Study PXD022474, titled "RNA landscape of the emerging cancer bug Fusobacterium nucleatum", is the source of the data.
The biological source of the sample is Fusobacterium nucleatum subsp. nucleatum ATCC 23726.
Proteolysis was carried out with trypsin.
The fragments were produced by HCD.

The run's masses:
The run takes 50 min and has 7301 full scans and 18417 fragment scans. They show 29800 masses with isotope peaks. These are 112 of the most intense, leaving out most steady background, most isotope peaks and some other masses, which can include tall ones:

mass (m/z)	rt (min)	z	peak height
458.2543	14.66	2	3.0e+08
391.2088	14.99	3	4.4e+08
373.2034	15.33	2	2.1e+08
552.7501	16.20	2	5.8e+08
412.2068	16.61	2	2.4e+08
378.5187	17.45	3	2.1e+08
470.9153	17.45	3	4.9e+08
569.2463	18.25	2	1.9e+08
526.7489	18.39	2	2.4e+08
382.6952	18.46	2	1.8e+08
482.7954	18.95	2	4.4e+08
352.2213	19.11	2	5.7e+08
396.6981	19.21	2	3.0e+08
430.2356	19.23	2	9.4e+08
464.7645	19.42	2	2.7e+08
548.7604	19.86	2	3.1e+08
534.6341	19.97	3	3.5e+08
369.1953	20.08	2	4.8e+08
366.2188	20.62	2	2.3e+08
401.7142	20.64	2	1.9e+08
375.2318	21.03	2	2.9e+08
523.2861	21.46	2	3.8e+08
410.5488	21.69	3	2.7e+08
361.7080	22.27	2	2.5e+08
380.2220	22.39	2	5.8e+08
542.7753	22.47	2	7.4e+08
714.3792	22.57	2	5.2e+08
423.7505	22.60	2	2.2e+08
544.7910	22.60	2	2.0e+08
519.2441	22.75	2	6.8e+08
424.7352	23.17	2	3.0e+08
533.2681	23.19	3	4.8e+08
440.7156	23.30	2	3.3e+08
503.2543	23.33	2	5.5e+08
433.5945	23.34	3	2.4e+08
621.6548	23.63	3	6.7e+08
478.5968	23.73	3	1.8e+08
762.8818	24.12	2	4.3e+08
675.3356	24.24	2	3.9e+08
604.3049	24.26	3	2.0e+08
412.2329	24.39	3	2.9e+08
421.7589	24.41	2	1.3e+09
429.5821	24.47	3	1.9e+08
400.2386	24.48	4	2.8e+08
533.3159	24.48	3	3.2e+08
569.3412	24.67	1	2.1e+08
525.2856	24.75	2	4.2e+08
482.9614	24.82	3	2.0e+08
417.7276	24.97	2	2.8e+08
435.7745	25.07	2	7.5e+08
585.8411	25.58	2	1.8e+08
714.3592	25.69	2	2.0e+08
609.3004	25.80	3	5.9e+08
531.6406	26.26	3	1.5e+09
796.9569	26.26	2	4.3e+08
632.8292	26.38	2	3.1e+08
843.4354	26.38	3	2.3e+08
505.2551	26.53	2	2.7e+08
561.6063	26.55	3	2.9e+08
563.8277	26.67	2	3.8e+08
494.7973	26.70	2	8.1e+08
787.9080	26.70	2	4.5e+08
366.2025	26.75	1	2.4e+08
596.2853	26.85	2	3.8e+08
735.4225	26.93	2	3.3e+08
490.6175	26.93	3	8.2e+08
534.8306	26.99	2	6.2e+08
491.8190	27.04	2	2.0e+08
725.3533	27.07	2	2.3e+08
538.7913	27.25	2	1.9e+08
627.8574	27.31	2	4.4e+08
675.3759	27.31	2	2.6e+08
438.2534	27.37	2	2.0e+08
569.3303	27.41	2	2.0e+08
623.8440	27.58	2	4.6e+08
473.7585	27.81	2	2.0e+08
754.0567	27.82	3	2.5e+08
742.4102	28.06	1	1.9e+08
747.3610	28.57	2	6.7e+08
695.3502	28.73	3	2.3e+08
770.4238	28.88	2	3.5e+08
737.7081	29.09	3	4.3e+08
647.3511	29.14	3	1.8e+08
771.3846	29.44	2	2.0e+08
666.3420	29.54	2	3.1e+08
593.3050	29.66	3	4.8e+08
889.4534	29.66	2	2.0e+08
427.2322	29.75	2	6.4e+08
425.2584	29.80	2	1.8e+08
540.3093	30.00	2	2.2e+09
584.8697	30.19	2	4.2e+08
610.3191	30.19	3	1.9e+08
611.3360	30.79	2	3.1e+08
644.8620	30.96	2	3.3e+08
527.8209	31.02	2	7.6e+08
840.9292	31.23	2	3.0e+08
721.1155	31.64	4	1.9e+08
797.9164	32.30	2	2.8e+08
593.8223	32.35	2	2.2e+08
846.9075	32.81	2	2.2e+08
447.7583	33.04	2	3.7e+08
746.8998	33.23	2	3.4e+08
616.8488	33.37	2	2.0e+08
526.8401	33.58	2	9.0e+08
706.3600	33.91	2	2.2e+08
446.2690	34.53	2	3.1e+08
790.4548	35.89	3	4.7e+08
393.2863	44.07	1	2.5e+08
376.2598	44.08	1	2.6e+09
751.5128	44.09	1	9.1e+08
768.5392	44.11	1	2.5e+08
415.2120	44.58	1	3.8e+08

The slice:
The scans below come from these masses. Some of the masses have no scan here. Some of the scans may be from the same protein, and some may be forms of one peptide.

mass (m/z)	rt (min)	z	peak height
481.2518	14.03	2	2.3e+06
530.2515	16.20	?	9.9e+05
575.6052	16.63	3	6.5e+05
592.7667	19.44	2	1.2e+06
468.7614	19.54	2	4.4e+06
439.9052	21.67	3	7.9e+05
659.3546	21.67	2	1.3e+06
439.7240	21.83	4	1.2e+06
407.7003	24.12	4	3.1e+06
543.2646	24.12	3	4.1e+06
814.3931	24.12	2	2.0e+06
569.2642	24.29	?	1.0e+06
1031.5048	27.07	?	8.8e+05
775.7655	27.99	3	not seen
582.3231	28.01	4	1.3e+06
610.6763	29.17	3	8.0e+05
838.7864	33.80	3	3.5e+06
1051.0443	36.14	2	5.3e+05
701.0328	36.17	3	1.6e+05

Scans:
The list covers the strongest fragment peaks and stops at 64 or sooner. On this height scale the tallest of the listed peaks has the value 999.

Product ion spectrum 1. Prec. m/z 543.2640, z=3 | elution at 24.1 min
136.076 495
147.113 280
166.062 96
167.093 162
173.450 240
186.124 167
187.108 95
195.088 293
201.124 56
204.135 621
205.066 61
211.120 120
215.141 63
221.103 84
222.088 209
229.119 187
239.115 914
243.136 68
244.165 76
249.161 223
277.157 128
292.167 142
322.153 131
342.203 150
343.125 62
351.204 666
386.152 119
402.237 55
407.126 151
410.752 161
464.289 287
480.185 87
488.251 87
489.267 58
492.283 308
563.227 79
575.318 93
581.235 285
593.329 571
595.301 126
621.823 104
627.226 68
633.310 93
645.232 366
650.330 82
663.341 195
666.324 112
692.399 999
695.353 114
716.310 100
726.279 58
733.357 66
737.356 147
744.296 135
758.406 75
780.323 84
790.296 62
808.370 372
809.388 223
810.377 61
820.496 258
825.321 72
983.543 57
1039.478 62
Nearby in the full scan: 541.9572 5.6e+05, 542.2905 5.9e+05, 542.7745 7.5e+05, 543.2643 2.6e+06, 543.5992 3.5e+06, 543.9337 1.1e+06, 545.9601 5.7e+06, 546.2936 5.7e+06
Ion assignments: 147.113 is y1 | 204.135 is y2 | 351.204 is y3 | 464.289 is y4 | 593.329 is y5 | 692.399 is y6 | 820.496 is y7 | 410.752 is y7^2+ | 492.283 is y8^2+ | 621.823 is y11^2+ | 239.115 is b2 | 386.152 is b3 | 222.088 is b4^2+ | 645.232 is b6 | 186.124 is y2-H2O | 187.108 is y2-NH3 | 575.318 is y5-H2O | 402.237 is y7-NH3^2+ | 221.103 is b2-H2O | 322.153 is b3-CH4SO | 581.235 is b6-CH4SO | 627.226 is b6-H2O | 744.296 is b7-CH4SO | 211.120 is a2 | 201.124 is internal VE-CO | 205.066 is internal M[+15.9949]G | 215.141 is internal EI-CO | 229.119 is internal VE | 243.136 is internal EI | 292.167 is internal YK | 342.203 is internal VEI | 407.126 is internal M[+15.9949]GSD | 136.076 is imm. Y
Peptide call: THM[+15.9949]GSDYKVEIFGK
Posterior probability: 99%
Alternatives: -
Source protein: Chaperone protein DnaK (dnaK, Q8RH05)

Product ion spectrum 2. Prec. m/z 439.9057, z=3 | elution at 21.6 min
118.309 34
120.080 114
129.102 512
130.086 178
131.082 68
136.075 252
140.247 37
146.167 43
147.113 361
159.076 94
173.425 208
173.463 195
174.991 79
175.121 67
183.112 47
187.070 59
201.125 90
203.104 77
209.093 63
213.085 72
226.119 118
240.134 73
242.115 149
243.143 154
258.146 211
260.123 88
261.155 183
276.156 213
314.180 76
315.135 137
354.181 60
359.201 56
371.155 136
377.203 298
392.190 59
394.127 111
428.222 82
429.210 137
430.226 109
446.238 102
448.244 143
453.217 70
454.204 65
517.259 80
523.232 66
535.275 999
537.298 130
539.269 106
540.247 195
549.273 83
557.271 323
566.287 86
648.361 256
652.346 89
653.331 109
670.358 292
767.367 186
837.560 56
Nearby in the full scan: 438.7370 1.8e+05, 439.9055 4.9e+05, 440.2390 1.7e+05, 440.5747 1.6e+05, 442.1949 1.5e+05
Ion assignments: 147.113 is y1 | 276.156 is y2 | 377.203 is y3 | 448.244 is y4 | 535.275 is y5 | 648.361 is y6 | 243.143 is b2 | 314.180 is b3 | 429.210 is b4 | 557.271 is b5 | 670.358 is b6 | 129.102 is y1-H2O | 130.086 is y1-NH3 | 258.146 is y2-H2O | 430.226 is y4-H2O | 517.259 is y5-H2O | 226.119 is b2-NH3 | 540.247 is b5-NH3 | 652.346 is b6-H2O | 653.331 is b6-NH3 | 131.082 is internal SA-CO | 159.076 is internal SA | 183.112 is internal IS-H2O | 187.070 is internal AD | 201.125 is internal IS | 242.115 is internal SAT-H2O | 260.123 is internal SAT
Peptide call: NKADQLISATEK
Posterior probability: 99%
Alternatives: -
Source protein: Chaperone protein DnaK (dnaK, Q8RH05)

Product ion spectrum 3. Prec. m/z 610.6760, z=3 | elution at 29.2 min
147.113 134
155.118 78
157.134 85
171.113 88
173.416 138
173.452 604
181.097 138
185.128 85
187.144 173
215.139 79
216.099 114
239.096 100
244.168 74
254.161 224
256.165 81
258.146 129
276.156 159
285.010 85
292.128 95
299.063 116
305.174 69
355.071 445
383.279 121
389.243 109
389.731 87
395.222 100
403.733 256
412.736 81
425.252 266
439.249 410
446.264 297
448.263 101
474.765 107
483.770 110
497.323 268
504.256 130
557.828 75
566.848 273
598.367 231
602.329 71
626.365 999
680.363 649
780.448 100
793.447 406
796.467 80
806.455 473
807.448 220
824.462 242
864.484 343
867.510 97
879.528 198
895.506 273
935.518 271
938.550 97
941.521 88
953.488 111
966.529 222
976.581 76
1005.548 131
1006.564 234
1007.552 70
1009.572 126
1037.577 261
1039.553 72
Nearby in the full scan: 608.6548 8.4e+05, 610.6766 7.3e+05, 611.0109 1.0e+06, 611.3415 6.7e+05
Ion assignments: 147.113 is y1 | 276.156 is y2 | 389.243 is y3 | 446.264 is y4 | 680.363 is y6 | 793.447 is y7 | 864.484 is y8 | 935.518 is y9 | 1006.564 is y10 | 383.279 is b3 | 497.323 is b4 | 626.365 is b5 | 824.462 is b7 | 412.736 is b7^2+ | 895.506 is b8 | 966.529 is b9 | 483.770 is b9^2+ | 1037.577 is b10 | 258.146 is y2-H2O | 305.174 is b5-NH3^2+ | 806.455 is b7-H2O | 807.448 is b7-NH3 | 403.733 is b7-H2O^2+ | 439.249 is b8-H2O^2+ | 474.765 is b9-H2O^2+ | 598.367 is a5 | 796.467 is a7 | 867.510 is a8 | 938.550 is a9 | 157.134 is internal AL-CO | 171.113 is internal GL | 185.128 is internal AL | 256.165 is internal AAL | 292.128 is internal AYG
Peptide call: RIINEPTAAALAYGLEK
Posterior probability: 99%
Alternatives: -
Source protein: Chaperone protein DnaK (dnaK, Q8RH05)

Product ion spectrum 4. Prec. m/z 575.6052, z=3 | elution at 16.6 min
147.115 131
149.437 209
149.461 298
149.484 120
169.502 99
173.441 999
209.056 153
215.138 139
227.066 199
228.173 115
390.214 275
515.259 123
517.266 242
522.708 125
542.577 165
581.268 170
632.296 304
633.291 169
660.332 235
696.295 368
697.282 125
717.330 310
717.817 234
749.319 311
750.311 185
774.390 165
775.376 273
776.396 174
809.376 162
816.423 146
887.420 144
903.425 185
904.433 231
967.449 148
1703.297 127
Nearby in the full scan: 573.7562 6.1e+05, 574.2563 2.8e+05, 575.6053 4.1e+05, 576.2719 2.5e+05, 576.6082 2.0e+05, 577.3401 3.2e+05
Ion assignments: 147.115 is y1 | 581.268 is y5 | 696.295 is y6 | 809.376 is y7 | 967.449 is y9 | 749.319 is y14^2+ | 228.173 is b2 | 515.259 is b10^2+ | 517.266 is y5-CH4SO | 632.296 is y6-CH4SO | 816.423 is y8-CH4SO | 717.330 is y14-CH4SO^2+
Peptide call: VKDGDDKSAIDSAM[+15.9949]EK
Posterior probability: 90%
Alternatives: -
Source protein: Chaperone protein DnaK (dnaK, Q8RH05)

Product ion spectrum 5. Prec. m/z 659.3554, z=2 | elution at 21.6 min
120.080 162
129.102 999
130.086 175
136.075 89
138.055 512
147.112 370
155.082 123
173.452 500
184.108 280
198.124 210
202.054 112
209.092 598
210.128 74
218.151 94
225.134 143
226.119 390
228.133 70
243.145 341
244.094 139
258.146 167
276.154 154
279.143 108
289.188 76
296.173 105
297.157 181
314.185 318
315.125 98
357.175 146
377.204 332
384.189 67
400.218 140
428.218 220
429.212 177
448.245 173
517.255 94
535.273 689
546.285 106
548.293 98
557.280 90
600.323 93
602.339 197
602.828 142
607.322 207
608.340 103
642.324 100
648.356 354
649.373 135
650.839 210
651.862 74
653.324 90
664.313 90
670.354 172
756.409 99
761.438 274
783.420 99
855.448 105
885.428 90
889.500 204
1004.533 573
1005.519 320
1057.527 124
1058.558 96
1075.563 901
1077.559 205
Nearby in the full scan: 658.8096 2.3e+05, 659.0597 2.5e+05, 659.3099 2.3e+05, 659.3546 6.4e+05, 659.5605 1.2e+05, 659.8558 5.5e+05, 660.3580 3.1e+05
The same neutral mass as scan 2, at another charge and at about the same time. The peaks in common include scan 2's b4, b6, y1, y2, y3, y4, y5 and y6.
Ion assignments: 147.112 is y1 | 276.154 is y2 | 377.204 is y3 | 448.245 is y4 | 535.273 is y5 | 648.356 is y6 | 761.438 is y7 | 889.500 is y8 | 1004.533 is y9 | 1075.563 is y10 | 602.339 is y11^2+ | 243.145 is b2 | 314.185 is b3 | 429.212 is b4 | 670.354 is b6 | 129.102 is y1-H2O | 130.086 is y1-NH3 | 258.146 is y2-H2O | 517.255 is y5-H2O | 225.134 is b2-H2O | 226.119 is b2-NH3 | 296.173 is b3-H2O | 297.157 is b3-NH3 | 653.324 is b6-NH3 | 650.839 is prec-NH3^2+ | 244.094 is internal DQ | 357.175 is internal DQL | 428.218 is internal ADQL
Peptide call: NKADQLISATEK
Posterior probability: 99%
Alternatives: -
Source protein: Chaperone protein DnaK (dnaK, Q8RH05)

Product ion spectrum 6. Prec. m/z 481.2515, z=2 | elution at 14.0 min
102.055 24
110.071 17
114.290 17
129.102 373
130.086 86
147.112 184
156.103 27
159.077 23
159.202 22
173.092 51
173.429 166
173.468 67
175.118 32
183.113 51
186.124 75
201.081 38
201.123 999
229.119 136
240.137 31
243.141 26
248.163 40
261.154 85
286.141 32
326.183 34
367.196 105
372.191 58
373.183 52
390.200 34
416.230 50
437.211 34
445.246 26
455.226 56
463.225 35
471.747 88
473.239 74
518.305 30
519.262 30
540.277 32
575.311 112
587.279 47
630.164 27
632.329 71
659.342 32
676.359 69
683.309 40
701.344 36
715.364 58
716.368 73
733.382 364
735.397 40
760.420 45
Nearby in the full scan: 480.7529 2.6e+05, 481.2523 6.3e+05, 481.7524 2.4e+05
Ion assignments: 147.112 is y1 | 261.154 is y2 | 390.200 is y3 | 575.311 is y5 | 676.359 is y6 | 733.382 is y7 | 367.196 is y7^2+ | 229.119 is b2 | 286.141 is b3 | 701.344 is b7 | 129.102 is y1-H2O | 130.086 is y1-NH3 | 372.191 is y3-H2O | 659.342 is y6-NH3 | 715.364 is y7-H2O | 716.368 is y7-NH3 | 201.123 is a2 | 159.077 is internal GT | 186.124 is internal GK | 102.055 is imm. E
Peptide call: DLGTGKENK
Posterior probability: 99%
Alternatives: -
Source protein: Chaperone protein DnaK (dnaK, Q8RH05)

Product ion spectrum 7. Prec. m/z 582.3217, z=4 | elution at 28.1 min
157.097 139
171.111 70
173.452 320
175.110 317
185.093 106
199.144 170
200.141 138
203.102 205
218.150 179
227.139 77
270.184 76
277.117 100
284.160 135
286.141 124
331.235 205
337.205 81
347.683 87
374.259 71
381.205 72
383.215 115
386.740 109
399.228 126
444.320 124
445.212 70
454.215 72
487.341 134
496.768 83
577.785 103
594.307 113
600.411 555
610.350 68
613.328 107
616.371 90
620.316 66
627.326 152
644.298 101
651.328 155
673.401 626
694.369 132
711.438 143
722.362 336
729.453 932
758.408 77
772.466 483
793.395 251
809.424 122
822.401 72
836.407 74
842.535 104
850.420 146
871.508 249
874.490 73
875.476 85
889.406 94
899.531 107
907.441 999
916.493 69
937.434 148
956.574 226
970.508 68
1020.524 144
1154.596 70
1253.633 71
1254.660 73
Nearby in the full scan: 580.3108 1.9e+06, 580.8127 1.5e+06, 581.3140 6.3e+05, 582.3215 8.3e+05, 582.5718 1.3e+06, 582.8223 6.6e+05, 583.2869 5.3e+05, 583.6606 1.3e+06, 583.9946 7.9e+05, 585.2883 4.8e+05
Ion assignments: 487.341 is y4 | 616.371 is y5 | 673.401 is y6 | 337.205 is y6^2+ | 772.466 is y7 | 386.740 is y7^2+ | 203.102 is b2 | 1254.660 is y12-NH3 | 185.093 is b2-H2O | 175.110 is a2 | 284.160 is internal PSV | 286.141 is internal TPS | 399.228 is internal VGEI
Peptide call: TTPSVVNIKDN[+0.9840]GEVVVGEIAKR
Posterior probability: 50%
Alternatives: TTPSVVN[+0.9840]IKDNGEVVVGEIAKR, 10%; another sequence or form, 40%
Source protein: Chaperone protein DnaK (dnaK, Q8RH05), if the peptide is right

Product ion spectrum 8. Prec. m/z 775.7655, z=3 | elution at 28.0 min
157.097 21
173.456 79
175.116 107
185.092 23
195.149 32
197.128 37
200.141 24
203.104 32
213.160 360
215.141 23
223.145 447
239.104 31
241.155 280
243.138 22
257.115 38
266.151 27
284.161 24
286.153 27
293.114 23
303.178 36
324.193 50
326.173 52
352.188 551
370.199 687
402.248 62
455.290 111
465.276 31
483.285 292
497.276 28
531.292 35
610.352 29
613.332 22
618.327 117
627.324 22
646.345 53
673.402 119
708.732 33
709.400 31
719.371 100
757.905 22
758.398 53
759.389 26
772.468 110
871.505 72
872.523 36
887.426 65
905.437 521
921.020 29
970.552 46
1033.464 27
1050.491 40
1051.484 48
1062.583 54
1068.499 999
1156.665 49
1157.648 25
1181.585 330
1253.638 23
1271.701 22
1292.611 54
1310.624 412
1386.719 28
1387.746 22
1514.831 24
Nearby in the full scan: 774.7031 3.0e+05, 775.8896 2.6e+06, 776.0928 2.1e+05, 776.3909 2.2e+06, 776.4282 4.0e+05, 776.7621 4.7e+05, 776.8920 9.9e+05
Ion assignments: 175.116 is y1 | 673.402 is y6 | 772.468 is y7 | 1156.665 is y11 | 203.104 is b2 | 185.092 is b2-H2O | 719.371 is b14-NH3^2+
Peptide call: TTPSVVNIKDNGEVVVGEIAKR
Posterior probability: 50%
Alternatives: another sequence or form, 50%
Source protein: Chaperone protein DnaK (dnaK, Q8RH05), if the peptide is right

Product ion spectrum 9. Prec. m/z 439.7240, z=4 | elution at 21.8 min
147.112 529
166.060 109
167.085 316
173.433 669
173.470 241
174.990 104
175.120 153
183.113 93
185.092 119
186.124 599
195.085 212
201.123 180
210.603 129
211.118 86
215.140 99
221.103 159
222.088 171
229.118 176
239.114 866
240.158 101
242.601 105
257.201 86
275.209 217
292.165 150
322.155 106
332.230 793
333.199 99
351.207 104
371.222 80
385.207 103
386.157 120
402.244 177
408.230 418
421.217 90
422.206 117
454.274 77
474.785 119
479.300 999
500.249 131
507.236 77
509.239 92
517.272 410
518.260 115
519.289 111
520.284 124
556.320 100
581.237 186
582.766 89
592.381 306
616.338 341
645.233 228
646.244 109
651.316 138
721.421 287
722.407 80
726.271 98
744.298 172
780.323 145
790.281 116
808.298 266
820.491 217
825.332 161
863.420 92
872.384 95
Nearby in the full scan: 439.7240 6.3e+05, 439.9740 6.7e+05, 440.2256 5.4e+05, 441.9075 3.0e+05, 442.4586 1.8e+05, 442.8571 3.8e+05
Against scan 1, this peptide measures about 128.10 Da heavier. The peaks in common include that scan's b2, b3, b4^2+, b6 and y1. Moved by the same mass: scan 1's y2 to 332.230 (y3 here), y3 to 479.300 (y4 here), y4 to 592.381 (y5 here), y5 to 721.421 (y6 here), y6 to 820.491 (y7 here).
Ion assignments: 147.112 is y1 | 275.209 is y2 | 332.230 is y3 | 479.300 is y4 | 592.381 is y5 | 721.421 is y6 | 820.491 is y7 | 556.320 is y9^2+ | 371.222 is y9^3+ | 239.114 is b2 | 386.157 is b3 | 222.088 is b4^2+ | 645.233 is b6 | 808.298 is b7 | 402.244 is y7-NH3^2+ | 221.103 is b2-H2O | 744.298 is b7-CH4SO | 790.281 is b7-H2O | 211.118 is a2 | 186.124 is internal GK | 201.123 is internal VE-CO | 229.118 is internal VE | 292.165 is internal YK
Peptide call: THM[+15.9949]GSDYKVEIFGKK
Posterior probability: 99%
Alternatives: -
Source protein: Chaperone protein DnaK (dnaK, Q8RH05)

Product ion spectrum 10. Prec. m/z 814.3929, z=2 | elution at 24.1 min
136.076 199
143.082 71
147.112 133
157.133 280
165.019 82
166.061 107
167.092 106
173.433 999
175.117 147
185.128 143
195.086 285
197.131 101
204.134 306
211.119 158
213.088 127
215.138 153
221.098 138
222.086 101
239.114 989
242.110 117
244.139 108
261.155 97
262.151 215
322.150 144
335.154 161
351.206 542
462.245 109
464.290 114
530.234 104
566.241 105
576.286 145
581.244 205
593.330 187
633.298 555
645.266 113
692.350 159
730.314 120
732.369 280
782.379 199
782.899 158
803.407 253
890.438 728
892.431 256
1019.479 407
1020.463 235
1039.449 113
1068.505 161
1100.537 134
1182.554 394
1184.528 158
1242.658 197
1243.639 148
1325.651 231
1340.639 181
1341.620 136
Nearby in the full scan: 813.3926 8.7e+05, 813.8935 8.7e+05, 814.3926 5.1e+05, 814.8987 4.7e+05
Same neutral mass as scan 1, in a different charge state and at about the same time. Shared peaks include scan 1's b2, y1, y2, y3, y4 and y5.
Ion assignments: 147.112 is y1 | 204.134 is y2 | 351.206 is y3 | 464.290 is y4 | 593.330 is y5 | 1242.658 is y11 | 239.114 is b2 | 322.150 is b3-CH4SO | 211.119 is a2 | 136.076 is imm. Y
Peptide call: THM[+15.9949]GSDYKVEIFGK
Posterior probability: 99%
Alternatives: -
Source protein: Chaperone protein DnaK (dnaK, Q8RH05)

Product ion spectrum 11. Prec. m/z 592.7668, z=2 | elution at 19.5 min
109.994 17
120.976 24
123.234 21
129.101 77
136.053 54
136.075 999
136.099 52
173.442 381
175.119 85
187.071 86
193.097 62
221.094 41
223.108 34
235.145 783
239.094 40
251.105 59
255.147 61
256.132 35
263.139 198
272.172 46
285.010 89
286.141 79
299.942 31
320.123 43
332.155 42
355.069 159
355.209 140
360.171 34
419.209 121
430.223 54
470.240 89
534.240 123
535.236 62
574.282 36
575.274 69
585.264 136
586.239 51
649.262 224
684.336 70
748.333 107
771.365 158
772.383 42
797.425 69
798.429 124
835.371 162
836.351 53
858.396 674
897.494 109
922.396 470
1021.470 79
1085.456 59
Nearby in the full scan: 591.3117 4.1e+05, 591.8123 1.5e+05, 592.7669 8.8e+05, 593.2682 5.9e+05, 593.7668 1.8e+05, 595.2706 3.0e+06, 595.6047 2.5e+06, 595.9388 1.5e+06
Ion assignments: 175.119 is y1 | 272.172 is y2 | 419.209 is y3 | 534.240 is y4 | 649.262 is y5 | 748.333 is y6 | 835.371 is y7 | 922.396 is y8 | 1085.456 is y9 | 263.139 is b2 | 255.147 is y2-NH3 | 355.209 is y3-CH4SO | 470.240 is y4-CH4SO | 585.264 is y5-CH4SO | 684.336 is y6-CH4SO | 771.365 is y7-CH4SO | 858.396 is y8-CH4SO | 235.145 is a2 | 223.108 is internal YS-CO | 251.105 is internal YS | 136.075 is imm. Y
Peptide call: VYSSVDDM[+15.9949]PR
Posterior probability: 99%
Alternatives: -
Source protein: Small ribosomal subunit protein uS8 (rpsH, Q8RIH0)

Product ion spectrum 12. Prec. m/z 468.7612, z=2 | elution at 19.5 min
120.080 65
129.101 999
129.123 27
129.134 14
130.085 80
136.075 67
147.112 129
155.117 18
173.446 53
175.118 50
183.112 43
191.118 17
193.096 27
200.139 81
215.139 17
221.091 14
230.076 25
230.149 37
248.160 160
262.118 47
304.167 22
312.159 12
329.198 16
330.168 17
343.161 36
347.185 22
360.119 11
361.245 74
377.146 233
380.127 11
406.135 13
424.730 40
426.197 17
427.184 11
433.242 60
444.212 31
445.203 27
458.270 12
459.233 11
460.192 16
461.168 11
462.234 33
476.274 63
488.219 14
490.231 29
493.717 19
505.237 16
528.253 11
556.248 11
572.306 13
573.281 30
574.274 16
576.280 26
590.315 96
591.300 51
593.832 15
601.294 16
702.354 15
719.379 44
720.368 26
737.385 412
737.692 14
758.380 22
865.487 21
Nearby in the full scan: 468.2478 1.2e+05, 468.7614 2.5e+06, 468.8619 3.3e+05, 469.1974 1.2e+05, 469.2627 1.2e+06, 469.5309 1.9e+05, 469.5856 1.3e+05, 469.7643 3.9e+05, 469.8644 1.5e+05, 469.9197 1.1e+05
Ion assignments: 147.112 is y1 | 248.160 is y2 | 361.245 is y3 | 476.274 is y4 | 590.315 is y5 | 737.385 is y6 | 865.487 is y7 | 433.242 is y7^2+ | 200.139 is b2 | 576.280 is b5 | 129.101 is y1-H2O | 130.085 is y1-NH3 | 230.149 is y2-H2O | 572.306 is y5-H2O | 573.281 is y5-NH3 | 719.379 is y6-H2O | 720.368 is y6-NH3 | 424.730 is y7-NH3^2+ | 183.112 is b2-NH3 | 329.198 is b3-H2O | 215.139 is internal LT | 230.076 is internal ND | 262.118 is internal FN | 330.168 is internal DLT | 343.161 is internal NDL | 377.146 is internal FND | 444.212 is internal NDLT | 490.231 is internal FNDL | 505.237 is internal KFND | 120.080 is imm. F
Peptide call: AKFNDLTK
Posterior probability: 99%
Alternatives: -
Source protein: Chaperone protein DnaK (dnaK, Q8RH05)

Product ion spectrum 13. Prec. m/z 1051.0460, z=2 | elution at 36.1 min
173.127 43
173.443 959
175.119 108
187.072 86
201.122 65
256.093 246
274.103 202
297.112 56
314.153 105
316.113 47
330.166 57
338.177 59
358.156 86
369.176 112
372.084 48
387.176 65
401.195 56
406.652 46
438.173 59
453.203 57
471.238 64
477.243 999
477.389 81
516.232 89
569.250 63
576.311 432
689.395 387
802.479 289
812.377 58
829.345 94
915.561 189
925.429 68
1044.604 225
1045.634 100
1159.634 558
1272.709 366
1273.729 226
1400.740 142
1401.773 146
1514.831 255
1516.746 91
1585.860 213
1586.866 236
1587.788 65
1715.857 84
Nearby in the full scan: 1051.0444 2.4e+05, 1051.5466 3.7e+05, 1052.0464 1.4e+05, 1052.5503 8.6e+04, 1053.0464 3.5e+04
Ion assignments: 175.119 is y1 | 477.243 is y5 | 576.311 is y6 | 689.395 is y7 | 802.479 is y8 | 915.561 is y9 | 1044.604 is y10 | 1159.634 is y11 | 1272.709 is y12 | 1514.831 is y14 | 1585.860 is y15 | 187.072 is b2 | 274.103 is b3 | 516.232 is b5 | 256.093 is b3-H2O | 369.176 is b4-H2O | 925.429 is b9-NH3 | 173.127 is internal SL-CO | 201.122 is internal SL | 330.166 is internal SLE | 1586.866 is y15 isotope
Peptide call: DASLEANQIDEILLVGGSTR
Posterior probability: 99%
Alternatives: -
Source protein: Chaperone protein DnaK (dnaK, Q8RH05)

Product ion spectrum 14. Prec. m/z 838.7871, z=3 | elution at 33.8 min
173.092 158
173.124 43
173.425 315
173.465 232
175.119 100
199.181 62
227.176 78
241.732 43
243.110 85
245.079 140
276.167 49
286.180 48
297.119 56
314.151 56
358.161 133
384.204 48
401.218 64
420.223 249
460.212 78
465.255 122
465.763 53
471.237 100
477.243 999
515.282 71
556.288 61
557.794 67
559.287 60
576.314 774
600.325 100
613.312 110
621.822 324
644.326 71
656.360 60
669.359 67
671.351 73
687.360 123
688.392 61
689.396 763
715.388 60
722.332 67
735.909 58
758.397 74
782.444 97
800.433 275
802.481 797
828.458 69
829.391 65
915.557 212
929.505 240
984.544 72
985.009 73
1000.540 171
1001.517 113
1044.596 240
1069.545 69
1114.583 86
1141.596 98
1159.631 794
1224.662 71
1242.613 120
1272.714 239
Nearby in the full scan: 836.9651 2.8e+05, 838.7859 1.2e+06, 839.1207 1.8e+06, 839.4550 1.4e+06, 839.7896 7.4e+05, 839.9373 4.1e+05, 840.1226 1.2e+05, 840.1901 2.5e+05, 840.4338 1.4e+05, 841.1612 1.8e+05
Relative to scan 13, the neutral mass is about 413.26 Da heavier. The peaks in common include that scan's y5, y6, y7, y8, y9, y10, y11 and y12. Moved by the same mass: scan 13's b2 to 600.325 (b6 here), b3 to 687.360 (b7 here), b5 to 929.505 (b9 here).
Ion assignments: 175.119 is y1 | 276.167 is y2 | 420.223 is y4 | 477.243 is y5 | 576.314 is y6 | 689.396 is y7 | 802.481 is y8 | 915.557 is y9 | 1044.596 is y10 | 1159.631 is y11 | 1272.714 is y12 | 173.092 is b2 | 286.180 is b3 | 600.325 is b6 | 687.360 is b7 | 929.505 is b9 | 465.255 is b9^2+ | 1000.540 is b10 | 1114.583 is b11 | 557.794 is b11^2+ | 1242.613 is b12 | 621.822 is b12^2+ | 460.212 is y5-NH3 | 559.287 is y6-NH3 | 985.009 is y19-NH3^2+ | 669.359 is b7-H2O | 782.444 is b8-H2O | 613.312 is b12-NH3^2+ | 199.181 is internal IL-CO | 227.176 is internal IL | 243.110 is internal NQ | 245.079 is internal DE | 358.161 is internal IDE
Peptide call: TALKDASLEANQIDEILLVGGSTR
Posterior probability: 99%
Alternatives: -
Source protein: Chaperone protein DnaK (dnaK, Q8RH05)

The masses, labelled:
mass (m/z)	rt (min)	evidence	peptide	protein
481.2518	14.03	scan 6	DLGTGKENK	dnaK
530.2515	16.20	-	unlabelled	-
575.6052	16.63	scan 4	VKDGDDKSAIDSAM[+15.9949]EK	dnaK
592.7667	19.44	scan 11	VYSSVDDM[+15.9949]PR	rpsH
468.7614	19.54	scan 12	AKFNDLTK	dnaK
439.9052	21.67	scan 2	NKADQLISATEK	dnaK
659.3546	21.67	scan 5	NKADQLISATEK	dnaK
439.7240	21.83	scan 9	THM[+15.9949]GSDYKVEIFGKK	dnaK
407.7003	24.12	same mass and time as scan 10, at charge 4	THM[+15.9949]GSDYKVEIFGK	dnaK
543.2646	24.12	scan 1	THM[+15.9949]GSDYKVEIFGK	dnaK
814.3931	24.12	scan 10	THM[+15.9949]GSDYKVEIFGK	dnaK
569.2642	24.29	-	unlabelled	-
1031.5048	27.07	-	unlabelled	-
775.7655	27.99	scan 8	TTPSVVNIKDNGEVVVGEIAKR (uncertain)	dnaK, if the peptide is right
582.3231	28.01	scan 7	TTPSVVNIKDN[+0.9840]GEVVVGEIAKR (only a guess)	dnaK, if the peptide is right
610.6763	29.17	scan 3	RIINEPTAAALAYGLEK	dnaK
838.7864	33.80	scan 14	TALKDASLEANQIDEILLVGGSTR	dnaK
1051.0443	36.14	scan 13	DASLEANQIDEILLVGGSTR	dnaK
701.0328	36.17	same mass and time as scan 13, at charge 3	DASLEANQIDEILLVGGSTR	dnaK

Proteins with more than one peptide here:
- Scans 1, 2, 3, 4, 5, 6, 9, 10, 12, 13 and 14: 9 peptides of Chaperone protein DnaK (dnaK, Q8RH05). These scans cover residues 71-85, 143-159, 274-281, 293-316, 461-469, 508-519 and 546-561 of its 607 residues. Scans 7 and 8 may belong here too.